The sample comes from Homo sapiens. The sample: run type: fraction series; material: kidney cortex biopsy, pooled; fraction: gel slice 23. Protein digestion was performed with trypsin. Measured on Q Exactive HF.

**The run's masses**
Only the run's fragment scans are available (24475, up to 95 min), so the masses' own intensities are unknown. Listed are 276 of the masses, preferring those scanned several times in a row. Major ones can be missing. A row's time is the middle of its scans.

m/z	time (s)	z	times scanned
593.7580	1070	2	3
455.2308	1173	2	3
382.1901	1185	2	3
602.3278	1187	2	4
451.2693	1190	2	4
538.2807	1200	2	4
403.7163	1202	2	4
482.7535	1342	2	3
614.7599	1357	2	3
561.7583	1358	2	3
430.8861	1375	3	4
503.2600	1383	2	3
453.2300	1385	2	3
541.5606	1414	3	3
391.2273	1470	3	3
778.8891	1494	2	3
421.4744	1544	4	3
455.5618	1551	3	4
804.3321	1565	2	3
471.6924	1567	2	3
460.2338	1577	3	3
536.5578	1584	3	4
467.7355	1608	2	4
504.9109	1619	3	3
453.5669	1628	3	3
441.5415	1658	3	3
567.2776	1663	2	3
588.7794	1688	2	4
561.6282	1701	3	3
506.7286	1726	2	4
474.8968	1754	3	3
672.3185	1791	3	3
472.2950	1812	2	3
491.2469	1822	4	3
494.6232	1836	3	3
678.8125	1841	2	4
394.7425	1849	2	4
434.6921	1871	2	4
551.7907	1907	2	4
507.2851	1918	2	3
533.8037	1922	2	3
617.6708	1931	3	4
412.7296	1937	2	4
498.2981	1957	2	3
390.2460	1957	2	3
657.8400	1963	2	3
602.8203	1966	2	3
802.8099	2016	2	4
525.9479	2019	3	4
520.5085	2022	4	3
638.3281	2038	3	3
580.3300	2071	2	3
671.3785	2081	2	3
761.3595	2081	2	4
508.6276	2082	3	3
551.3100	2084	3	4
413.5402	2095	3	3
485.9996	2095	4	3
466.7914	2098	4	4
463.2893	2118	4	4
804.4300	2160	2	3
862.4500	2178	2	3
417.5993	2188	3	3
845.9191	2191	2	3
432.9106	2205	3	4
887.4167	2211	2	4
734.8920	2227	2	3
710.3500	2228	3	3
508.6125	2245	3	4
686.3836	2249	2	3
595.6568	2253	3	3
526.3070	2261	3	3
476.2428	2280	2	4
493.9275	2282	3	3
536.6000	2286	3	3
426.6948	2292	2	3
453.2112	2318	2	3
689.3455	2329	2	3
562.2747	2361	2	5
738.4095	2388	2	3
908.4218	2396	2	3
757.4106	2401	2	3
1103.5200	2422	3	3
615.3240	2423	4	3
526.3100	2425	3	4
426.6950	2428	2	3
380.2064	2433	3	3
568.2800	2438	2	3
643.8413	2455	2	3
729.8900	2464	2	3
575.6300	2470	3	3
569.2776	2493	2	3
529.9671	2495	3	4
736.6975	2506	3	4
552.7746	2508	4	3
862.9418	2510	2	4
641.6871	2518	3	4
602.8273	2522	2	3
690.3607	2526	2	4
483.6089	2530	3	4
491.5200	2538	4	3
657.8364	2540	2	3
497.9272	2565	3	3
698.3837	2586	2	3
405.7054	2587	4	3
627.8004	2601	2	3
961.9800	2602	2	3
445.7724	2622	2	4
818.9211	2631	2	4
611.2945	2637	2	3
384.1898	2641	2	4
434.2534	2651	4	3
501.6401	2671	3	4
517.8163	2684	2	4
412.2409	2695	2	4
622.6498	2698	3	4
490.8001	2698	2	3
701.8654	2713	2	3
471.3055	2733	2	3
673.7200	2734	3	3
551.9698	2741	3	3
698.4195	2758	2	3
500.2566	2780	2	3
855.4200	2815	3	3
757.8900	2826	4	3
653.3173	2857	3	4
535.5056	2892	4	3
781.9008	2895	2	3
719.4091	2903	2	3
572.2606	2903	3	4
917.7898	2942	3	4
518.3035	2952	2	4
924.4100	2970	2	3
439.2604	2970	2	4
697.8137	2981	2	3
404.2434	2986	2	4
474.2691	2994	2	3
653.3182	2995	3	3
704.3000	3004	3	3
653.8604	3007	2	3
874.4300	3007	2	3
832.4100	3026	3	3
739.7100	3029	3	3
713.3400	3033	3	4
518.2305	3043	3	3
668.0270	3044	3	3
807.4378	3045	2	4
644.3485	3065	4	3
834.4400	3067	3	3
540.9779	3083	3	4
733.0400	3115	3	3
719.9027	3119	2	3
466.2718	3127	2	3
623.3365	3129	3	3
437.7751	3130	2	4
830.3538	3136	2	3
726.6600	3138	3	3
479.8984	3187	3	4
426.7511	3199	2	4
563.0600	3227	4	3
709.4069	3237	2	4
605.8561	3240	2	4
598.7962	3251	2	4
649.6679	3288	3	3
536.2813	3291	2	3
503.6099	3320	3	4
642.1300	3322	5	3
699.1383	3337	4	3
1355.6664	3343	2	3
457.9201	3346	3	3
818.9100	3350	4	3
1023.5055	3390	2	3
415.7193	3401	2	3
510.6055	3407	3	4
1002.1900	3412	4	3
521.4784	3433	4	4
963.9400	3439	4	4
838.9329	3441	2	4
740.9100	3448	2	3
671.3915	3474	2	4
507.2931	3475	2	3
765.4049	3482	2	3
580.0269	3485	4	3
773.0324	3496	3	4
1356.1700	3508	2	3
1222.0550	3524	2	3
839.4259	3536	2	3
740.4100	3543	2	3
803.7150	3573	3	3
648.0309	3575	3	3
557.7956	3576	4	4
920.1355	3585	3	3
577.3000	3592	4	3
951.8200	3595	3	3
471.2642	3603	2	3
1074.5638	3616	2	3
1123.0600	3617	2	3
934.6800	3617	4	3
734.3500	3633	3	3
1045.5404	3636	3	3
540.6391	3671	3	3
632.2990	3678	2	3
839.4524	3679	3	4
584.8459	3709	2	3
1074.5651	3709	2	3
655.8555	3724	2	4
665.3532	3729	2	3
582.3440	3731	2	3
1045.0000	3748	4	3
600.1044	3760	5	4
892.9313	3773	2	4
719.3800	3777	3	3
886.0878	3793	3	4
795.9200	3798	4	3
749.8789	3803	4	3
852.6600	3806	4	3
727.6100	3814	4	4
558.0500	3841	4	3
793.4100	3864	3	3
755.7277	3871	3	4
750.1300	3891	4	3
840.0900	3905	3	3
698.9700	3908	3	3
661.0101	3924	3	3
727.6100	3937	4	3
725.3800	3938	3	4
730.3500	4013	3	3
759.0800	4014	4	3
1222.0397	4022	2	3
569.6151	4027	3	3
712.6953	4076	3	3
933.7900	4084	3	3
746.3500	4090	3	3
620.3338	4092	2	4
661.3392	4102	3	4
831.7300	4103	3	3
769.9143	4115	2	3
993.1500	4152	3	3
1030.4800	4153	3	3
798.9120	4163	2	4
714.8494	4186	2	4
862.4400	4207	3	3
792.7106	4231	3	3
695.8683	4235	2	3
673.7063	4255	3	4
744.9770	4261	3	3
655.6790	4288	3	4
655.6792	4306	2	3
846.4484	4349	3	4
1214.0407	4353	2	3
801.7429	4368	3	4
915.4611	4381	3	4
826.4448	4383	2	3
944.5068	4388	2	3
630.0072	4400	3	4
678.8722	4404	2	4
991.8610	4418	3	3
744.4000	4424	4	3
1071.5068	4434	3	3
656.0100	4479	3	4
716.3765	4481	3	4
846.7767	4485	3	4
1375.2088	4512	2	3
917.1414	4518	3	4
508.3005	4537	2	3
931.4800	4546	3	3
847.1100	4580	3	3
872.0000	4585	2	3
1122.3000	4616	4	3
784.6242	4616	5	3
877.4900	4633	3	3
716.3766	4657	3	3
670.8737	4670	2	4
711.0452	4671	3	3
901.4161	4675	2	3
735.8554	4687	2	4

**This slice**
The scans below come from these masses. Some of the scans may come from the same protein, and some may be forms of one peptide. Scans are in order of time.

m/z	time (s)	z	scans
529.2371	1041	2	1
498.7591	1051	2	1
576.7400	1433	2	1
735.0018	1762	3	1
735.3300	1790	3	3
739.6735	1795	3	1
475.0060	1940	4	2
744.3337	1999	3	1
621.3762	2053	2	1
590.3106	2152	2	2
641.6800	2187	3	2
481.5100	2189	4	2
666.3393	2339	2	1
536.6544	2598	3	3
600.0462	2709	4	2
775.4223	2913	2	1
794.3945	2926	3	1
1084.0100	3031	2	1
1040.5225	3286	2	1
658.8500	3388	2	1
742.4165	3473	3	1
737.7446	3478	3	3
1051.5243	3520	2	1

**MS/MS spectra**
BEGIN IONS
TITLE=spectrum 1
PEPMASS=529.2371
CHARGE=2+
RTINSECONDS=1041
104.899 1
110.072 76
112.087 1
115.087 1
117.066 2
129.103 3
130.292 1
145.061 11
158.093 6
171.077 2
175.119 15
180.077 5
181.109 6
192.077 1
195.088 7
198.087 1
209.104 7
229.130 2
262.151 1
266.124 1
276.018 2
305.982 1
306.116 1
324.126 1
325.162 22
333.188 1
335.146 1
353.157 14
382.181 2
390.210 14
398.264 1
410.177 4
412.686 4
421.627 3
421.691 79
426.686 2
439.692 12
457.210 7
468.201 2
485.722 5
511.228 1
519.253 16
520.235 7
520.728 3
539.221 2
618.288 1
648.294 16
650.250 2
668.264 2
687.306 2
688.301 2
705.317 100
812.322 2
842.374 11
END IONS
Matched peaks:
* 175.119 = y1
* 333.188 = y3
* 390.210 = y4
* 519.253 = y5
* 648.294 = y6
* 705.317 = y7
* 842.374 = y8
* 421.691 = y8++
* 457.210 = y9++
* 485.722 = y10++
* 145.061 = b2
* 353.157 = b4
* 410.177 = b5
* 539.221 = b6
* 668.264 = b7
* 812.322 = b9
* 158.093 = y1-NH3
* 229.130 = y2-NH3
* 687.306 = y7-H2O
* 412.686 = y8-H2O++
* 198.087 = b3-H2O
* 335.146 = b4-H2O
* 650.250 = b7-H2O
* 117.066 = a2
* 325.162 = a4
* 382.181 = a5
* 511.228 = a6
* 520.235 = precursor-H2O++
* 520.728 = precursor-NH3++
* 181.109 = internal AH-CO
* 195.088 = internal HG
* 209.104 = internal AH
* 266.124 = internal GAH
* 110.072 = H immonium
* 112.087 = R-NH3 immonium
Sequence: SGAHGEEGSAR (confidence 99%)

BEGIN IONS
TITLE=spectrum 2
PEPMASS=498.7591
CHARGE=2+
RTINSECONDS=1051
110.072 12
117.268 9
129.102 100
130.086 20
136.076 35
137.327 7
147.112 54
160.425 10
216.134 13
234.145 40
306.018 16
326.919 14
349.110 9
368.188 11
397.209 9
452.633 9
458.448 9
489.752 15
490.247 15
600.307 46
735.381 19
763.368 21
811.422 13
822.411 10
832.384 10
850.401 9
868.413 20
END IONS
Matched peaks:
* 147.112 = y1
* 234.145 = y2
* 397.209 = y3
* 868.413 = y7
* 600.307 = b5
* 763.368 = b6
* 850.401 = b7
* 129.102 = y1-H2O
* 130.086 = y1-NH3
* 216.134 = y2-H2O
* 832.384 = b7-H2O
* 735.381 = a6
* 822.411 = a7
* 489.752 = precursor-H2O++
* 490.247 = precursor-NH3++
* 136.076 = Y immonium
Sequence: KREGEYSK (confidence 98%)

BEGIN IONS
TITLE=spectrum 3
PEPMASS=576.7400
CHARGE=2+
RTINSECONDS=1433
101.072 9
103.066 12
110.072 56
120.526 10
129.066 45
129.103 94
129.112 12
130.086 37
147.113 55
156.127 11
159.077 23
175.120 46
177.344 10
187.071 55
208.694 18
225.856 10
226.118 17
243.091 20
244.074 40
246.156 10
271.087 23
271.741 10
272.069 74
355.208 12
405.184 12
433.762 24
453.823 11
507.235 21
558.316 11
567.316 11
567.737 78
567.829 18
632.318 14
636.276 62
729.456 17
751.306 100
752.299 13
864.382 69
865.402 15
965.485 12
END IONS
Matched peaks:
* 175.120 = y1
* 246.156 = y2
* 507.235 = y4
* 636.276 = y5
* 751.306 = y6
* 864.382 = y7
* 271.087 = b2-H2O
* 272.069 = b2-NH3
* 101.072 = a1
* 567.737 = precursor-H2O++
* 129.112 = R immonium
Sequence: QC[Carbamidomethyl]IDEC[Carbamidomethyl]TAR (confidence 99%)

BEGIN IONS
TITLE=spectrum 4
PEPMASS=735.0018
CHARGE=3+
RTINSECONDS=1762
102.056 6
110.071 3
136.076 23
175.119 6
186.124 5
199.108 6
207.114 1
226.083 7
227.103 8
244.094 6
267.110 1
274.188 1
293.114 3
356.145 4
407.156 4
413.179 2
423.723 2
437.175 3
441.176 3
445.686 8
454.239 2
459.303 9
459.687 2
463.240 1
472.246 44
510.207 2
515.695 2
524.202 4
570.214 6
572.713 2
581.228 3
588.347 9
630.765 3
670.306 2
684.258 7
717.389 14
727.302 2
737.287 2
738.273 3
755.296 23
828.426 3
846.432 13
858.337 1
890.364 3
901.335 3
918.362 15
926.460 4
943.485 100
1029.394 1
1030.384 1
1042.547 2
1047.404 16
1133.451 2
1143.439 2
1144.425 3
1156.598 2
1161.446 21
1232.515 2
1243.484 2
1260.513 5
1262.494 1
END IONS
Matched peaks:
* 175.119 = y1
* 274.188 = y2
* 459.303 = y4
* 588.347 = y5
* 717.389 = y6
* 846.432 = y7
* 423.723 = y7++
* 943.485 = y8
* 472.246 = y8++
* 1042.547 = y9
* 1156.598 = y10
* 441.176 = b4
* 570.214 = b5
* 684.258 = b6
* 755.296 = b7
* 918.362 = b8
* 459.687 = b8++
* 1047.404 = b9
* 524.202 = b9++
* 1161.446 = b10
* 581.228 = b10++
* 1260.513 = b11
* 630.765 = b11++
* 828.426 = y7-H2O
* 926.460 = y8-NH3
* 463.240 = y8-H2O++
* 737.287 = b7-H2O
* 738.273 = b7-NH3
* 901.335 = b8-NH3
* 1029.394 = b9-H2O
* 1030.384 = b9-NH3
* 515.695 = b9-NH3++
* 1143.439 = b10-H2O
* 1144.425 = b10-NH3
* 572.713 = b10-NH3++
* 1243.484 = b11-NH3
* 413.179 = a4
* 727.302 = a7
* 890.364 = a8
* 1133.451 = a10
* 1232.515 = a11
* 186.124 = internal GK
* 199.108 = internal PE-CO
* 226.083 = internal EN-H2O
* 227.103 = internal PE
* 244.094 = internal EN
* 267.110 = internal EH
* 293.114 = internal YE
* 356.145 = internal PEE
* 407.156 = internal YEN
* 670.306 = internal PEEEGK
* 102.056 = E immonium
* 110.071 = H immonium
* 136.076 = Y immonium
Sequence: SSEHENAYENVPEEEGKVR (confidence 99%)

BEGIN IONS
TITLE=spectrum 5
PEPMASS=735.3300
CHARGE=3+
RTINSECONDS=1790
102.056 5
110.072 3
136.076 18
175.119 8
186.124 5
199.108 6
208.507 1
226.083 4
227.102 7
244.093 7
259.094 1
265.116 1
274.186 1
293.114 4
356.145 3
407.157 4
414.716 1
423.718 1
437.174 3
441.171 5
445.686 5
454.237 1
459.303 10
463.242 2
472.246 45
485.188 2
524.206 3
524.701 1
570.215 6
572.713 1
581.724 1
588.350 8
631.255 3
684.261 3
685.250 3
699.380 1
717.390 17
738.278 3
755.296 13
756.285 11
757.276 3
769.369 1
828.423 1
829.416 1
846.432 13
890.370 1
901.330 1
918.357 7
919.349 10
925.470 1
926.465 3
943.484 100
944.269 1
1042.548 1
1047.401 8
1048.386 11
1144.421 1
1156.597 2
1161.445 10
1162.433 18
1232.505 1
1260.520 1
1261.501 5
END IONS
Matched peaks:
* 175.119 = y1
* 274.186 = y2
* 459.303 = y4
* 588.350 = y5
* 717.390 = y6
* 846.432 = y7
* 423.718 = y7++
* 943.484 = y8
* 472.246 = y8++
* 1042.548 = y9
* 441.171 = b4
* 570.215 = b5
* 684.261 = b6
* 755.296 = b7
* 918.357 = b8
* 1047.401 = b9
* 524.206 = b9++
* 1162.433 = b10
* 581.724 = b10++
* 1261.501 = b11
* 631.255 = b11++
* 699.380 = y6-H2O
* 828.423 = y7-H2O
* 829.416 = y7-NH3
* 414.716 = y7-H2O++
* 925.470 = y8-H2O
* 926.465 = y8-NH3
* 463.242 = y8-H2O++
* 738.278 = b7-NH3
* 901.330 = b8-NH3
* 1144.421 = b10-H2O
* 572.713 = b10-H2O++
* 890.370 = a8
* 186.124 = internal GK
* 199.108 = internal PE-CO
* 226.083 = internal EN-H2O
* 227.102 = internal PE
* 244.093 = internal EN
* 259.094 = internal EE
* 265.116 = internal YE-CO
* 293.114 = internal YE
* 356.145 = internal PEE
* 485.188 = internal PEEE
* 102.056 = E immonium
* 110.072 = H immonium
* 136.076 = Y immonium
Sequence: SSEHENAYEN[Deamidated]VPEEEGKVR (confidence 40%); or SSEHEN[Deamidated]AYENVPEEEGKVR (confidence 30%); or SSEHENAYENVPEEEGKVR with an M+1 precursor (confidence 10%); or other (confidence 20%)

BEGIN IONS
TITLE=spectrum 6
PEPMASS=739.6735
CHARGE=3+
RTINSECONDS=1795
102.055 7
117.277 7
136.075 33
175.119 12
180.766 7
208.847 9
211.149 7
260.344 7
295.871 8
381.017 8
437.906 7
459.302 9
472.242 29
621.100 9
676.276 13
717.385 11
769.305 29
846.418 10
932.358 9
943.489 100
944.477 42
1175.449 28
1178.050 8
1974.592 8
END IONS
Matched peaks:
* 175.119 = y1
* 459.302 = y4
* 717.385 = y6
* 846.418 = y7
* 943.489 = y8
* 472.242 = y8++
* 769.305 = b7
* 932.358 = b8
* 1175.449 = b10
* 102.055 = E immonium
* 136.075 = Y immonium
Sequence: SSE[Methyl]HENAYENVPEEEGKVR (confidence 20%); or SSEHE[Methyl]NAYENVPEEEGKVR (confidence 20%); or other (confidence 60%)
The peaks do not settle the modification site.

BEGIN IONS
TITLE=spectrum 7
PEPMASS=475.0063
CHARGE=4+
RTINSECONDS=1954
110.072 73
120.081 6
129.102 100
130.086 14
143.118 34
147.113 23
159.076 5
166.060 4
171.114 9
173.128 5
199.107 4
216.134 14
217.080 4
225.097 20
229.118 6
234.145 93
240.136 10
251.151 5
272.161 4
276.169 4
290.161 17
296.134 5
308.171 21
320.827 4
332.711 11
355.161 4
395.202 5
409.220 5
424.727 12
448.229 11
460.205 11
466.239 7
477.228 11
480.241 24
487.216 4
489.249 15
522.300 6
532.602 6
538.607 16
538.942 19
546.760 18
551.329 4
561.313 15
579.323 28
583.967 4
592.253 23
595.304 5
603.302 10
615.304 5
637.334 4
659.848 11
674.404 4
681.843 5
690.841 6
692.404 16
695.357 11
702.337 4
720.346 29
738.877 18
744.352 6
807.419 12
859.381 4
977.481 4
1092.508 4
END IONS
Matched peaks:
* 147.113 = y1
* 234.145 = y2
* 477.228 = y4
* 592.253 = y5
* 720.346 = y6
* 424.727 = y7++
* 977.481 = y8
* 489.249 = y8++
* 1092.508 = y9
* 546.760 = y9++
* 603.302 = y10++
* 659.848 = y11++
* 695.357 = y12++
* 738.877 = y13++
* 807.419 = y14++
* 538.607 = y14+++
* 595.304 = y16+++
* 171.114 = b2
* 579.323 = b6
* 290.161 = b6++
* 692.404 = b7
* 129.102 = y1-H2O
* 130.086 = y1-NH3
* 216.134 = y2-H2O
* 460.205 = y4-NH3
* 702.337 = y6-H2O
* 480.241 = y8-H2O++
* 561.313 = b6-H2O
* 674.404 = b7-H2O
* 143.118 = a2
* 551.329 = a6
* 159.076 = internal SA
* 225.097 = internal HS
* 229.118 = internal LD
* 251.151 = internal IH
* 272.161 = internal SAL
* 296.134 = internal HSA
* 308.171 = internal GIH
* 395.202 = internal GIHS
* 409.220 = internal IHSA
* 487.216 = internal KDQD
* 110.072 = H immonium
* 538.942 = y14+++ M+1
Sequence: LGIHSALLDEKKDQDSK (confidence 99%)

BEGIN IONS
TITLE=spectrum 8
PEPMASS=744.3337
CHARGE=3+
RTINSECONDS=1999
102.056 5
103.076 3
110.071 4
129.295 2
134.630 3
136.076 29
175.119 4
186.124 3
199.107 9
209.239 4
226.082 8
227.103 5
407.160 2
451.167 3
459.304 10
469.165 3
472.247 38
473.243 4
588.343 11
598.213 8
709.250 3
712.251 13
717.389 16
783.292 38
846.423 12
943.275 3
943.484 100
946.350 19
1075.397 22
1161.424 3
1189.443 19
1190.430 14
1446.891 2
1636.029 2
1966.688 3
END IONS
Relative to scan 4, the neutral mass is about 28.00 Da heavier. Recurring here: that scan's y1, y4, y5, y6, y7, y8 and y8++. Shifted by that mass: scan 4's b4 to 469.165, b5 to 598.213, b6 to 712.251, b7 to 783.292, b8 to 946.350.
Matched peaks:
* 175.119 = y1
* 459.304 = y4
* 588.343 = y5
* 717.389 = y6
* 846.423 = y7
* 943.484 = y8
* 472.247 = y8++
* 469.165 = b4
* 598.213 = b5
* 712.251 = b6
* 783.292 = b7
* 946.350 = b8
* 1075.397 = b9
* 1189.443 = b10
* 226.082 = b4-H2O++
* 186.124 = internal GK
* 199.107 = internal PE-CO
* 227.103 = internal PE
* 102.056 = E immonium
* 110.071 = H immonium
* 136.076 = Y immonium
Sequence: [Formyl]-SSEHENAYENVPEEEGKVR (confidence 55%); or SS[Formyl]EHENAYENVPEEEGKVR (confidence 15%); or S[Formyl]SEHENAYENVPEEEGKVR (confidence 15%)
The peaks do not settle the modification site.

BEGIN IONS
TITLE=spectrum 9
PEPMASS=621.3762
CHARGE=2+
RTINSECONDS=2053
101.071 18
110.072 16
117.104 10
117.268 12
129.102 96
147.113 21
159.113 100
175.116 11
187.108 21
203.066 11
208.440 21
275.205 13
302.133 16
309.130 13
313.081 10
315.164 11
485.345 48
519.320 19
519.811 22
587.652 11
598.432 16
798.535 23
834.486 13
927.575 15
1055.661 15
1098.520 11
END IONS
Matched peaks:
* 147.113 = y1
* 275.205 = y2
* 485.345 = y4
* 598.432 = y5
* 798.535 = y7
* 927.575 = y8
* 1055.661 = y9
* 187.108 = b2
* 315.164 = b3
* 129.102 = y1-H2O
* 519.320 = y9-H2O++
* 519.811 = y9-NH3++
* 159.113 = a2
* 101.071 = Q immonium
Sequence: SVQETVLPIKK (confidence 99%)

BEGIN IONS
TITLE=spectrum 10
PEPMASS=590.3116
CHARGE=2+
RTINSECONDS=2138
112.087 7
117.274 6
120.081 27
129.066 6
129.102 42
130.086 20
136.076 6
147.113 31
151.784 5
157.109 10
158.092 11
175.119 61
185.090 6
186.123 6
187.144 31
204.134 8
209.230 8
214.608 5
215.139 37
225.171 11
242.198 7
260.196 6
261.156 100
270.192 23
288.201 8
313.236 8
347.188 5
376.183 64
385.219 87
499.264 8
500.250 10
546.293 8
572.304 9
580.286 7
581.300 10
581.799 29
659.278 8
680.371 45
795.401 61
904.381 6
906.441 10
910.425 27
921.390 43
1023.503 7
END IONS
Matched peaks:
* 147.113 = y1
* 260.196 = y2
* 680.371 = y5
* 795.401 = y6
* 910.425 = y7
* 1023.503 = y8
* 270.192 = b2
* 385.219 = b3
* 500.250 = b4
* 129.102 = y1-H2O
* 130.086 = y1-NH3
* 242.198 = a2
* 581.300 = precursor-H2O++
* 581.799 = precursor-NH3++
* 112.087 = R-NH3 immonium
* 120.081 = F immonium
Sequence: RLDDFWSLK (confidence 99%)

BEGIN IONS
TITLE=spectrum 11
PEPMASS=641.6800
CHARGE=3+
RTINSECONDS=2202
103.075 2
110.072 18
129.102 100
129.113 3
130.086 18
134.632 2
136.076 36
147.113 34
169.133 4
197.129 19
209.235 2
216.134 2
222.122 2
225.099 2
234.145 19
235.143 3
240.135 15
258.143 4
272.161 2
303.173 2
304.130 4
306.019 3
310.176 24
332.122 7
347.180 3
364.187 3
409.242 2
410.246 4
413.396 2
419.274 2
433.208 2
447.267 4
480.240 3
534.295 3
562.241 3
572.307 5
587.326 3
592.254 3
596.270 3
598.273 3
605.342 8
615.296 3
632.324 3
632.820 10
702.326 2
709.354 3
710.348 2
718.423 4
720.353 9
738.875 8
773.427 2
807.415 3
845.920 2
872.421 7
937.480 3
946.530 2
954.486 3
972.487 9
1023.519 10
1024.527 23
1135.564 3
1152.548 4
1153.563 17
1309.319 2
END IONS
Relative to scan 7, this peptide measures about 26.02 Da heavier. Recurring here: scan 7's y1, y2, y5, y6, y13++ and y14++. Shifted by that mass, divided by the ion's charge: that scan's b6 to 605.342, b6++ to 303.173, b7 to 718.423.
Matched peaks:
* 147.113 = y1
* 234.145 = y2
* 592.254 = y5
* 720.353 = y6
* 738.875 = y13++
* 807.415 = y14++
* 197.129 = b2
* 447.267 = b4
* 534.295 = b5
* 605.342 = b6
* 303.173 = b6++
* 718.423 = b7
* 946.530 = b9
* 129.102 = y1-H2O
* 130.086 = y1-NH3
* 216.134 = y2-H2O
* 480.240 = y8-H2O++
* 587.326 = b6-H2O
* 169.133 = a2
* 419.274 = a4
* 272.161 = internal SAL
* 110.072 = H immonium
Sequence: [Delta:H(2)C(2)]-LGIHSALLDEKKDQDSK (confidence 90%)

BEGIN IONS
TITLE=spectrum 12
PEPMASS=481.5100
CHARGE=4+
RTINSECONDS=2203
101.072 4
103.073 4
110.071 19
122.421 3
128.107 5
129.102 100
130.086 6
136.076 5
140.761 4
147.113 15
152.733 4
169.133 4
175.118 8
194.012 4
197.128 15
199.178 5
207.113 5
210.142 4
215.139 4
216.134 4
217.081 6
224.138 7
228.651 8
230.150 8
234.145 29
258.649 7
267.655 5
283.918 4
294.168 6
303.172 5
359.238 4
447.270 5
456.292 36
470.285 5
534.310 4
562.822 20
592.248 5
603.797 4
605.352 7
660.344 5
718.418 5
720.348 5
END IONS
Same neutral mass as scan 11, at another charge and at about the same time. Recurring here: that scan's b4, b6, b6++, b7, y1, y2, y5 and y6.
Matched peaks:
* 147.113 = y1
* 234.145 = y2
* 592.248 = y5
* 720.348 = y6
* 197.128 = b2
* 447.270 = b4
* 224.138 = b4++
* 534.310 = b5
* 267.655 = b5++
* 605.352 = b6
* 303.172 = b6++
* 718.418 = b7
* 129.102 = y1-H2O
* 130.086 = y1-NH3
* 216.134 = y2-H2O
* 258.649 = b5-H2O++
* 294.168 = b6-H2O++
* 169.133 = a2
* 101.072 = Q immonium
* 110.071 = H immonium
Sequence: [Delta:H(2)C(2)]-LGIHSALLDEKKDQDSK (confidence 90%)

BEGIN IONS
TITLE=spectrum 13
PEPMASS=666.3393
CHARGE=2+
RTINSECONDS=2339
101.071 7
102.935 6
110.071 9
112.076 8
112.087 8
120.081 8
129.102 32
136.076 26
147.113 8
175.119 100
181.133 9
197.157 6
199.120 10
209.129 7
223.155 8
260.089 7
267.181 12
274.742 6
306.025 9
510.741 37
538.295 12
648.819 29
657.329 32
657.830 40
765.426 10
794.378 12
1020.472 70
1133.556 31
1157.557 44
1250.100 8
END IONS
Matched peaks:
* 175.119 = y1
* 794.378 = y6
* 1020.472 = y8
* 510.741 = y8++
* 1133.556 = y9
* 199.120 = b1
* 538.295 = b4
* 765.426 = b6
* 1157.557 = b9
* 657.329 = precursor-H2O++
* 657.830 = precursor-NH3++
* 112.087 = R-NH3 immonium
* 136.076 = Y immonium
Sequence: [Acetyl]-RLPENLYNDR (confidence 90%)

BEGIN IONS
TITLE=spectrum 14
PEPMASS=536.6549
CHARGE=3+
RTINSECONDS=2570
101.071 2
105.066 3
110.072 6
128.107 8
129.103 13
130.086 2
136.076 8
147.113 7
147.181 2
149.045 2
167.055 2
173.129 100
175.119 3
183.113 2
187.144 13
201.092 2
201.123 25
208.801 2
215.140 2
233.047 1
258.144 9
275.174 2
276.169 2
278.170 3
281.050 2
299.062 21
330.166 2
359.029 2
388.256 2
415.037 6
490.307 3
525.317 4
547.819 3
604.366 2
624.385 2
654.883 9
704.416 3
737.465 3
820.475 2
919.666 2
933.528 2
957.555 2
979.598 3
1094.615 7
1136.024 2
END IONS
Matched peaks:
* 147.113 = y1
* 275.174 = y2
* 388.256 = y3
* 525.317 = y4
* 624.385 = y5
* 737.465 = y6
* 979.598 = y9
* 490.307 = y9++
* 1094.615 = y10
* 547.819 = y10++
* 604.366 = y11++
* 654.883 = y12++
* 704.416 = y13++
* 201.123 = b2
* 129.103 = y1-H2O
* 130.086 = y1-NH3
* 258.144 = y2-NH3
* 183.113 = b2-H2O
* 173.129 = a2
* 187.144 = internal TL-CO
* 215.140 = internal TL
* 330.166 = internal TLD
* 101.071 = Q immonium
* 110.072 = H immonium
Sequence: SIVTLDGGKLVHLQK (confidence 99%)

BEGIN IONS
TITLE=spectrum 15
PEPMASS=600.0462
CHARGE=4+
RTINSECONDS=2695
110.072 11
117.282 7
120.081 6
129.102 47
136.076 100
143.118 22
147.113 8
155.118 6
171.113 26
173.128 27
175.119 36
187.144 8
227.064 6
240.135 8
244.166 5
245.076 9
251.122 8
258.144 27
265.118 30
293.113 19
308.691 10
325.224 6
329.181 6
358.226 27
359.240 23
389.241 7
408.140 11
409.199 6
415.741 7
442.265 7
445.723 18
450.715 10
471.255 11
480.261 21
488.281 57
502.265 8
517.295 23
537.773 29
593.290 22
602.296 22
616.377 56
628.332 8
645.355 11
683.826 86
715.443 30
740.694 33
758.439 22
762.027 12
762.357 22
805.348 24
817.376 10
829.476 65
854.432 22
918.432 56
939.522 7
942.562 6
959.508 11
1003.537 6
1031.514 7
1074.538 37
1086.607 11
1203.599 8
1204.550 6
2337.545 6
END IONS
Matched peaks:
* 175.119 = y1
* 359.240 = y3
* 488.281 = y4
* 616.377 = y5
* 308.691 = y5++
* 715.443 = y6
* 358.226 = y6++
* 415.741 = y7++
* 959.508 = y8
* 480.261 = y8++
* 1074.538 = y9
* 537.773 = y9++
* 602.296 = y10++
* 683.826 = y11++
* 762.027 = y19+++
* 171.113 = b2
* 817.376 = b7
* 409.199 = b7++
* 918.432 = b8
* 1031.514 = b9
* 471.255 = y4-NH3
* 593.290 = y10-H2O++
* 854.432 = b8-CH4SO
* 450.715 = b8-H2O++
* 143.118 = a2
* 227.064 = internal ED-H2O
* 240.135 = internal KE-H2O
* 245.076 = internal ED
* 258.144 = internal KE
* 265.118 = internal YE-CO
* 293.113 = internal YE
* 329.181 = internal KEA
* 408.140 = internal YED
* 442.265 = internal KEAI
* 136.076 = Y immonium
* 762.357 = y19+++ M+1
Sequence: LGLM[Oxidation]RDDTIYEDEDVKEAIR (confidence 99%)

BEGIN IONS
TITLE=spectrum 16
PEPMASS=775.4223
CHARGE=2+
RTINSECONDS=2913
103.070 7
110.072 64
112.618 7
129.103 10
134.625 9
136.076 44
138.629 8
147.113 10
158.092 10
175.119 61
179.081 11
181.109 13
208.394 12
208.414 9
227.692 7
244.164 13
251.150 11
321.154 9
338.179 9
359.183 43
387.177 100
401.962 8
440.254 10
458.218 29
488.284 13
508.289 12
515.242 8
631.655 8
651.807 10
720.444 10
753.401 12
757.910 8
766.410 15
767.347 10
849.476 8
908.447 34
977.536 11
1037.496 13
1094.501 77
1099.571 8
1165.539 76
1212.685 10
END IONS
Matched peaks:
* 175.119 = y1
* 338.179 = y2
* 508.289 = y4
* 720.444 = y6
* 849.476 = y7
* 977.536 = y8
* 1099.571 = b10
* 158.092 = y1-NH3
* 321.154 = y2-NH3
* 766.410 = precursor-H2O++
* 136.076 = Y immonium
Sequence: [Acetyl]-TTATRQEVLGLYR (confidence 99%)

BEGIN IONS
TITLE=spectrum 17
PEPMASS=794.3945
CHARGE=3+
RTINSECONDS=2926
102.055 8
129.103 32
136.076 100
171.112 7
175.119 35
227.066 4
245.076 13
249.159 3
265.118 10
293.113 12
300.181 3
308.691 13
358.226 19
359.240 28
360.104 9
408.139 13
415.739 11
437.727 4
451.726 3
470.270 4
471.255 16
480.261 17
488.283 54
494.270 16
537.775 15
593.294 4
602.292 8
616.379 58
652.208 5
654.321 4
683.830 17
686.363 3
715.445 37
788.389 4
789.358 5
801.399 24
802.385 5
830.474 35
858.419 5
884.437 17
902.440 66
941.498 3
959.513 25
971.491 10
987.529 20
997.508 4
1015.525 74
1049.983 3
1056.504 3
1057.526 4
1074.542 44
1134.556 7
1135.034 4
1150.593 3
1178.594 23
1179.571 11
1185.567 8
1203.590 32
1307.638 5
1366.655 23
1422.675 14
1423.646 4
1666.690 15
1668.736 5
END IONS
Relative to scan 15, this peptide measures about 15.99 Da lighter. Shared peaks include scan 15's y6++, y7++, y8, y8++, y9, y9++, y10++ and y11++. Shifted by that mass: that scan's b7 to 801.399, b8 to 902.440, b9 to 1015.525.
Matched peaks:
* 175.119 = y1
* 359.240 = y3
* 488.283 = y4
* 616.379 = y5
* 308.691 = y5++
* 715.445 = y6
* 358.226 = y6++
* 830.474 = y7
* 415.739 = y7++
* 959.513 = y8
* 480.261 = y8++
* 1074.542 = y9
* 537.775 = y9++
* 1203.590 = y10
* 602.292 = y10++
* 1366.655 = y11
* 683.830 = y11++
* 1134.556 = y19++
* 171.112 = b2
* 686.363 = b6
* 801.399 = b7
* 902.440 = b8
* 451.726 = b8++
* 1015.525 = b9
* 1178.594 = b10
* 1307.638 = b11
* 654.321 = b11++
* 1422.675 = b12
* 470.270 = y4-H2O
* 471.255 = y4-NH3
* 300.181 = y5-NH3++
* 941.498 = y8-H2O
* 1057.526 = y9-NH3
* 1185.567 = y10-H2O
* 593.294 = y10-H2O++
* 884.437 = b8-H2O
* 997.508 = b9-H2O
* 987.529 = a9
* 1150.593 = a10
* 788.389 = precursor-H2O+++
* 227.066 = internal ED-H2O
* 245.076 = internal ED
* 265.118 = internal YE-CO
* 293.113 = internal YE
* 360.104 = internal DED
* 408.139 = internal YED
* 102.055 = E immonium
* 136.076 = Y immonium
Sequence: LGLMRDDTIYEDEDVKEAIR (confidence 99%)

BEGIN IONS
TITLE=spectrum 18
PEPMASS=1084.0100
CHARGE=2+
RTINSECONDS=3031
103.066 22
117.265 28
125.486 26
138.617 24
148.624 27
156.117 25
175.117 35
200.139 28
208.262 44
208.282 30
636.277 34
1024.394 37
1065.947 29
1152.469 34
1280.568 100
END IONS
Matched peaks:
* 175.117 = y1
* 636.277 = y5
* 1152.469 = y9
* 1280.568 = y10
* 200.139 = a2
Sequence: NLTDTDLIKQC[Carbamidomethyl]IDEC[Carbamidomethyl]TAR with an M+1 precursor (confidence 50%); or N[Deamidated]LTDTDLIKQC[Carbamidomethyl]IDEC[Carbamidomethyl]TAR (confidence 10%); or other (confidence 40%)
The 1 Da shift has two readings: isotope or deamidation.

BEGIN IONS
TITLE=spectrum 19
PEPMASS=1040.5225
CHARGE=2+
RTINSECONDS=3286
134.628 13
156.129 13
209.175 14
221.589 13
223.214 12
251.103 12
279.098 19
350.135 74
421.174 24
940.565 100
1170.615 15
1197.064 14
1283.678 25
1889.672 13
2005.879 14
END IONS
Matched peaks:
* 940.565 = y8
* 1170.615 = y10
* 279.098 = b2
* 350.135 = b3
* 421.174 = b4
* 251.103 = a2
Sequence: DYAAYNVLDDPELRQGIK (confidence 90%)

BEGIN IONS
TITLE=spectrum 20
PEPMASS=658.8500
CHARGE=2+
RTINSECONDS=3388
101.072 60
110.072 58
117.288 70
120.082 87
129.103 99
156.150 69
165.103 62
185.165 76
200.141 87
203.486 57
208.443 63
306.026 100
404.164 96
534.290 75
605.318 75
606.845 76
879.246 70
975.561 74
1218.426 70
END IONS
Matched peaks: nothing assigned
Sequence: unassigned

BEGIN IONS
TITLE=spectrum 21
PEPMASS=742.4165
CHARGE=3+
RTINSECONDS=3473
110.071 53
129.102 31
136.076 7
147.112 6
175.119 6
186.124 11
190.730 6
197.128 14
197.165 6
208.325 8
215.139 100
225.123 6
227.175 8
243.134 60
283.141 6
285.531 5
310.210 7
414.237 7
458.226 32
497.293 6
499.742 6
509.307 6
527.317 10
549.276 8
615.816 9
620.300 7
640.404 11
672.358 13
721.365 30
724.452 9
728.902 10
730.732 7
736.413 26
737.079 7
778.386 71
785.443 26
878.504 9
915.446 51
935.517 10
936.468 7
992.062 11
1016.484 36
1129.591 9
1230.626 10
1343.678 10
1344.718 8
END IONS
Matched peaks:
* 175.119 = y1
* 549.276 = y4
* 721.365 = y6
* 778.386 = y7
* 915.446 = y8
* 458.226 = y8++
* 1230.626 = y11
* 615.816 = y11++
* 672.358 = y12++
* 728.902 = y13++
* 785.443 = y14++
* 935.517 = y17++
* 992.062 = y18++
* 243.134 = b2
* 499.742 = y9-H2O++
* 225.123 = b2-H2O
* 215.139 = a2
* 736.413 = precursor-H2O+++
* 186.124 = internal GK
* 227.175 = internal LI
* 414.237 = internal IDGK
* 110.071 = H immonium
Sequence: ELIDGKLILTLTHGTAVC[Propionamide]TR (confidence 70%); or other (confidence 30%)

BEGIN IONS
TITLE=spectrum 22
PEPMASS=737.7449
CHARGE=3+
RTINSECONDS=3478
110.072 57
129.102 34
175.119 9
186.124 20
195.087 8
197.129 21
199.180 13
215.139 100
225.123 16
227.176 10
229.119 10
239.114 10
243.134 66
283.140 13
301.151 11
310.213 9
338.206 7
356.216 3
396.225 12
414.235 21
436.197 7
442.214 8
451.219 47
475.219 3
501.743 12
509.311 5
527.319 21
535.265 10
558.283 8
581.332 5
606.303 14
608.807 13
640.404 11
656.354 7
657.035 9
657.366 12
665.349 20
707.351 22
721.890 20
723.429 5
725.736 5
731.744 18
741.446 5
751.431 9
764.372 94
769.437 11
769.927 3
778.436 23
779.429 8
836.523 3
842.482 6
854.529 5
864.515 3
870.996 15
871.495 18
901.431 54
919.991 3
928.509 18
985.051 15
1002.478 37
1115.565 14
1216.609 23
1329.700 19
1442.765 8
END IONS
Matched peaks:
* 175.119 = y1
* 436.197 = y3
* 535.265 = y4
* 606.303 = y5
* 707.351 = y6
* 764.372 = y7
* 901.431 = y8
* 451.219 = y8++
* 1002.478 = y9
* 501.743 = y9++
* 1115.565 = y10
* 558.283 = y10++
* 1216.609 = y11
* 608.807 = y11++
* 1329.700 = y12
* 665.349 = y12++
* 1442.765 = y13
* 721.890 = y13++
* 778.436 = y14++
* 842.482 = y15++
* 870.996 = y16++
* 928.509 = y17++
* 985.051 = y18++
* 657.035 = y18+++
* 243.134 = b2
* 356.216 = b3
* 656.354 = b6
* 769.437 = b7
* 442.214 = y8-H2O++
* 769.927 = y14-NH3++
* 919.991 = y17-NH3++
* 225.123 = b2-H2O
* 338.206 = b3-H2O
* 751.431 = b7-H2O
* 864.515 = b8-H2O
* 215.139 = a2
* 741.446 = a7
* 731.744 = precursor-H2O+++
* 186.124 = internal GK
* 195.087 = internal HG
* 199.180 = internal LI-CO
* 227.176 = internal LI
* 229.119 = internal ID
* 239.114 = internal TH
* 301.151 = internal DGK
* 414.235 = internal IDGK
* 110.072 = H immonium
* 657.366 = y18+++ M+1
* 871.495 = y16++ M+1
Sequence: ELIDGKLILTLTHGTAVC[Carbamidomethyl]TR (confidence 99%)

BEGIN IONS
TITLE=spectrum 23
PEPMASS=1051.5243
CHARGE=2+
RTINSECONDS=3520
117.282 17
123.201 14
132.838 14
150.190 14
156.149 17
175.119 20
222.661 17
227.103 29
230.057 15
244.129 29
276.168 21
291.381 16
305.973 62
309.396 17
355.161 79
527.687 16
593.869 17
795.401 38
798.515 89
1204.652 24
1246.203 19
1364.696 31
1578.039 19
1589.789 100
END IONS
Matched peaks:
* 175.119 = y1
* 798.515 = y7
* 1204.652 = y11
* 1364.696 = y12
* 1589.789 = y14
* 795.401 = y14++
* 227.103 = internal PE
* 355.161 = internal PEQ
Sequence: GTPEQPQC[Carbamidomethyl]GFSN[Deamidated]AVVQILR (confidence 90%)

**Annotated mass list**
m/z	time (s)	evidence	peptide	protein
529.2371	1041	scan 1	SGAHGEEGSAR	COX6A1
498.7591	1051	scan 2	KREGEYSK	MRPL14
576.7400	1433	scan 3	QC[Carbamidomethyl]IDEC[Carbamidomethyl]TAR	LYRM1
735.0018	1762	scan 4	SSEHENAYENVPEEEGKVR	PDZK1IP1
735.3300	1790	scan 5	SSEHENAYEN[Deamidated]VPEEEGKVR (modification uncertain)	PDZK1IP1
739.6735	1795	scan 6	SSE[Methyl]HENAYENVPEEEGKVR (only a guess)	PDZK1IP1, if the peptide is right
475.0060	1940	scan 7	LGIHSALLDEKKDQDSK	GLRX5
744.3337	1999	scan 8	[Formyl]-SSEHENAYENVPEEEGKVR (site uncertain)	PDZK1IP1
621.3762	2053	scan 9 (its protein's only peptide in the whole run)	SVQETVLPIKK	MECP2 (rests on one peptide)
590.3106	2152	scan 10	RLDDFWSLK	MKLN1
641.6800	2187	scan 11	[Delta:H(2)C(2)]-LGIHSALLDEKKDQDSK	GLRX5
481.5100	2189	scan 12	[Delta:H(2)C(2)]-LGIHSALLDEKKDQDSK	GLRX5
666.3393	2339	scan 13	[Acetyl]-RLPENLYNDR	UQCRB
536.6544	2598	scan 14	SIVTLDGGKLVHLQK	FABP3
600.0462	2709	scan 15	LGLM[Oxidation]RDDTIYEDEDVKEAIR	UQCRB
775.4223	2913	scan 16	[Acetyl]-TTATRQEVLGLYR	LYRM1
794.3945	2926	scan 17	LGLMRDDTIYEDEDVKEAIR	UQCRB
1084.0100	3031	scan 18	NLTDTDLIKQC[Carbamidomethyl]IDEC[Carbamidomethyl]TAR with an M+1 precursor (only a guess)	LYRM1, if the peptide is right
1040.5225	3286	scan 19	DYAAYNVLDDPELRQGIK	GLRX5
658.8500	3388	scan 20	no label	-
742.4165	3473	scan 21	ELIDGKLILTLTHGTAVC[Propionamide]TR (uncertain)	FABP3, if the peptide is right
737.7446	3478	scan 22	ELIDGKLILTLTHGTAVC[Carbamidomethyl]TR	FABP3
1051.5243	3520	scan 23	GTPEQPQC[Carbamidomethyl]GFSN[Deamidated]AVVQILR	GLRX5

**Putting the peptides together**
- Scans 3 and 16: 2 peptides of LYR motif-containing protein 1 (LYRM1, O43325). These scans cover residues 2-14 and 62-70 of its 122 residues. Scan 18 may belong here too.
- Scans 7, 11, 12, 19 and 23: 3 peptides of Glutaredoxin-related protein 5, mitochondrial (GLRX5, Q86SX6). These scans cover residues 60-78, 84-101 and 141-157 of its 157 residues.
- Scans 13, 15 and 17: 2 peptides of Cytochrome b-c1 complex subunit 7 (UQCRB, P14927). These scans cover residues 30-59 of its 111 residues.
- Scans 14 and 22: 2 peptides of Fatty acid-binding protein, heart (FABP3, P05413). These scans cover residues 83-97 and 108-127 of its 133 residues. Scan 21 may belong here too.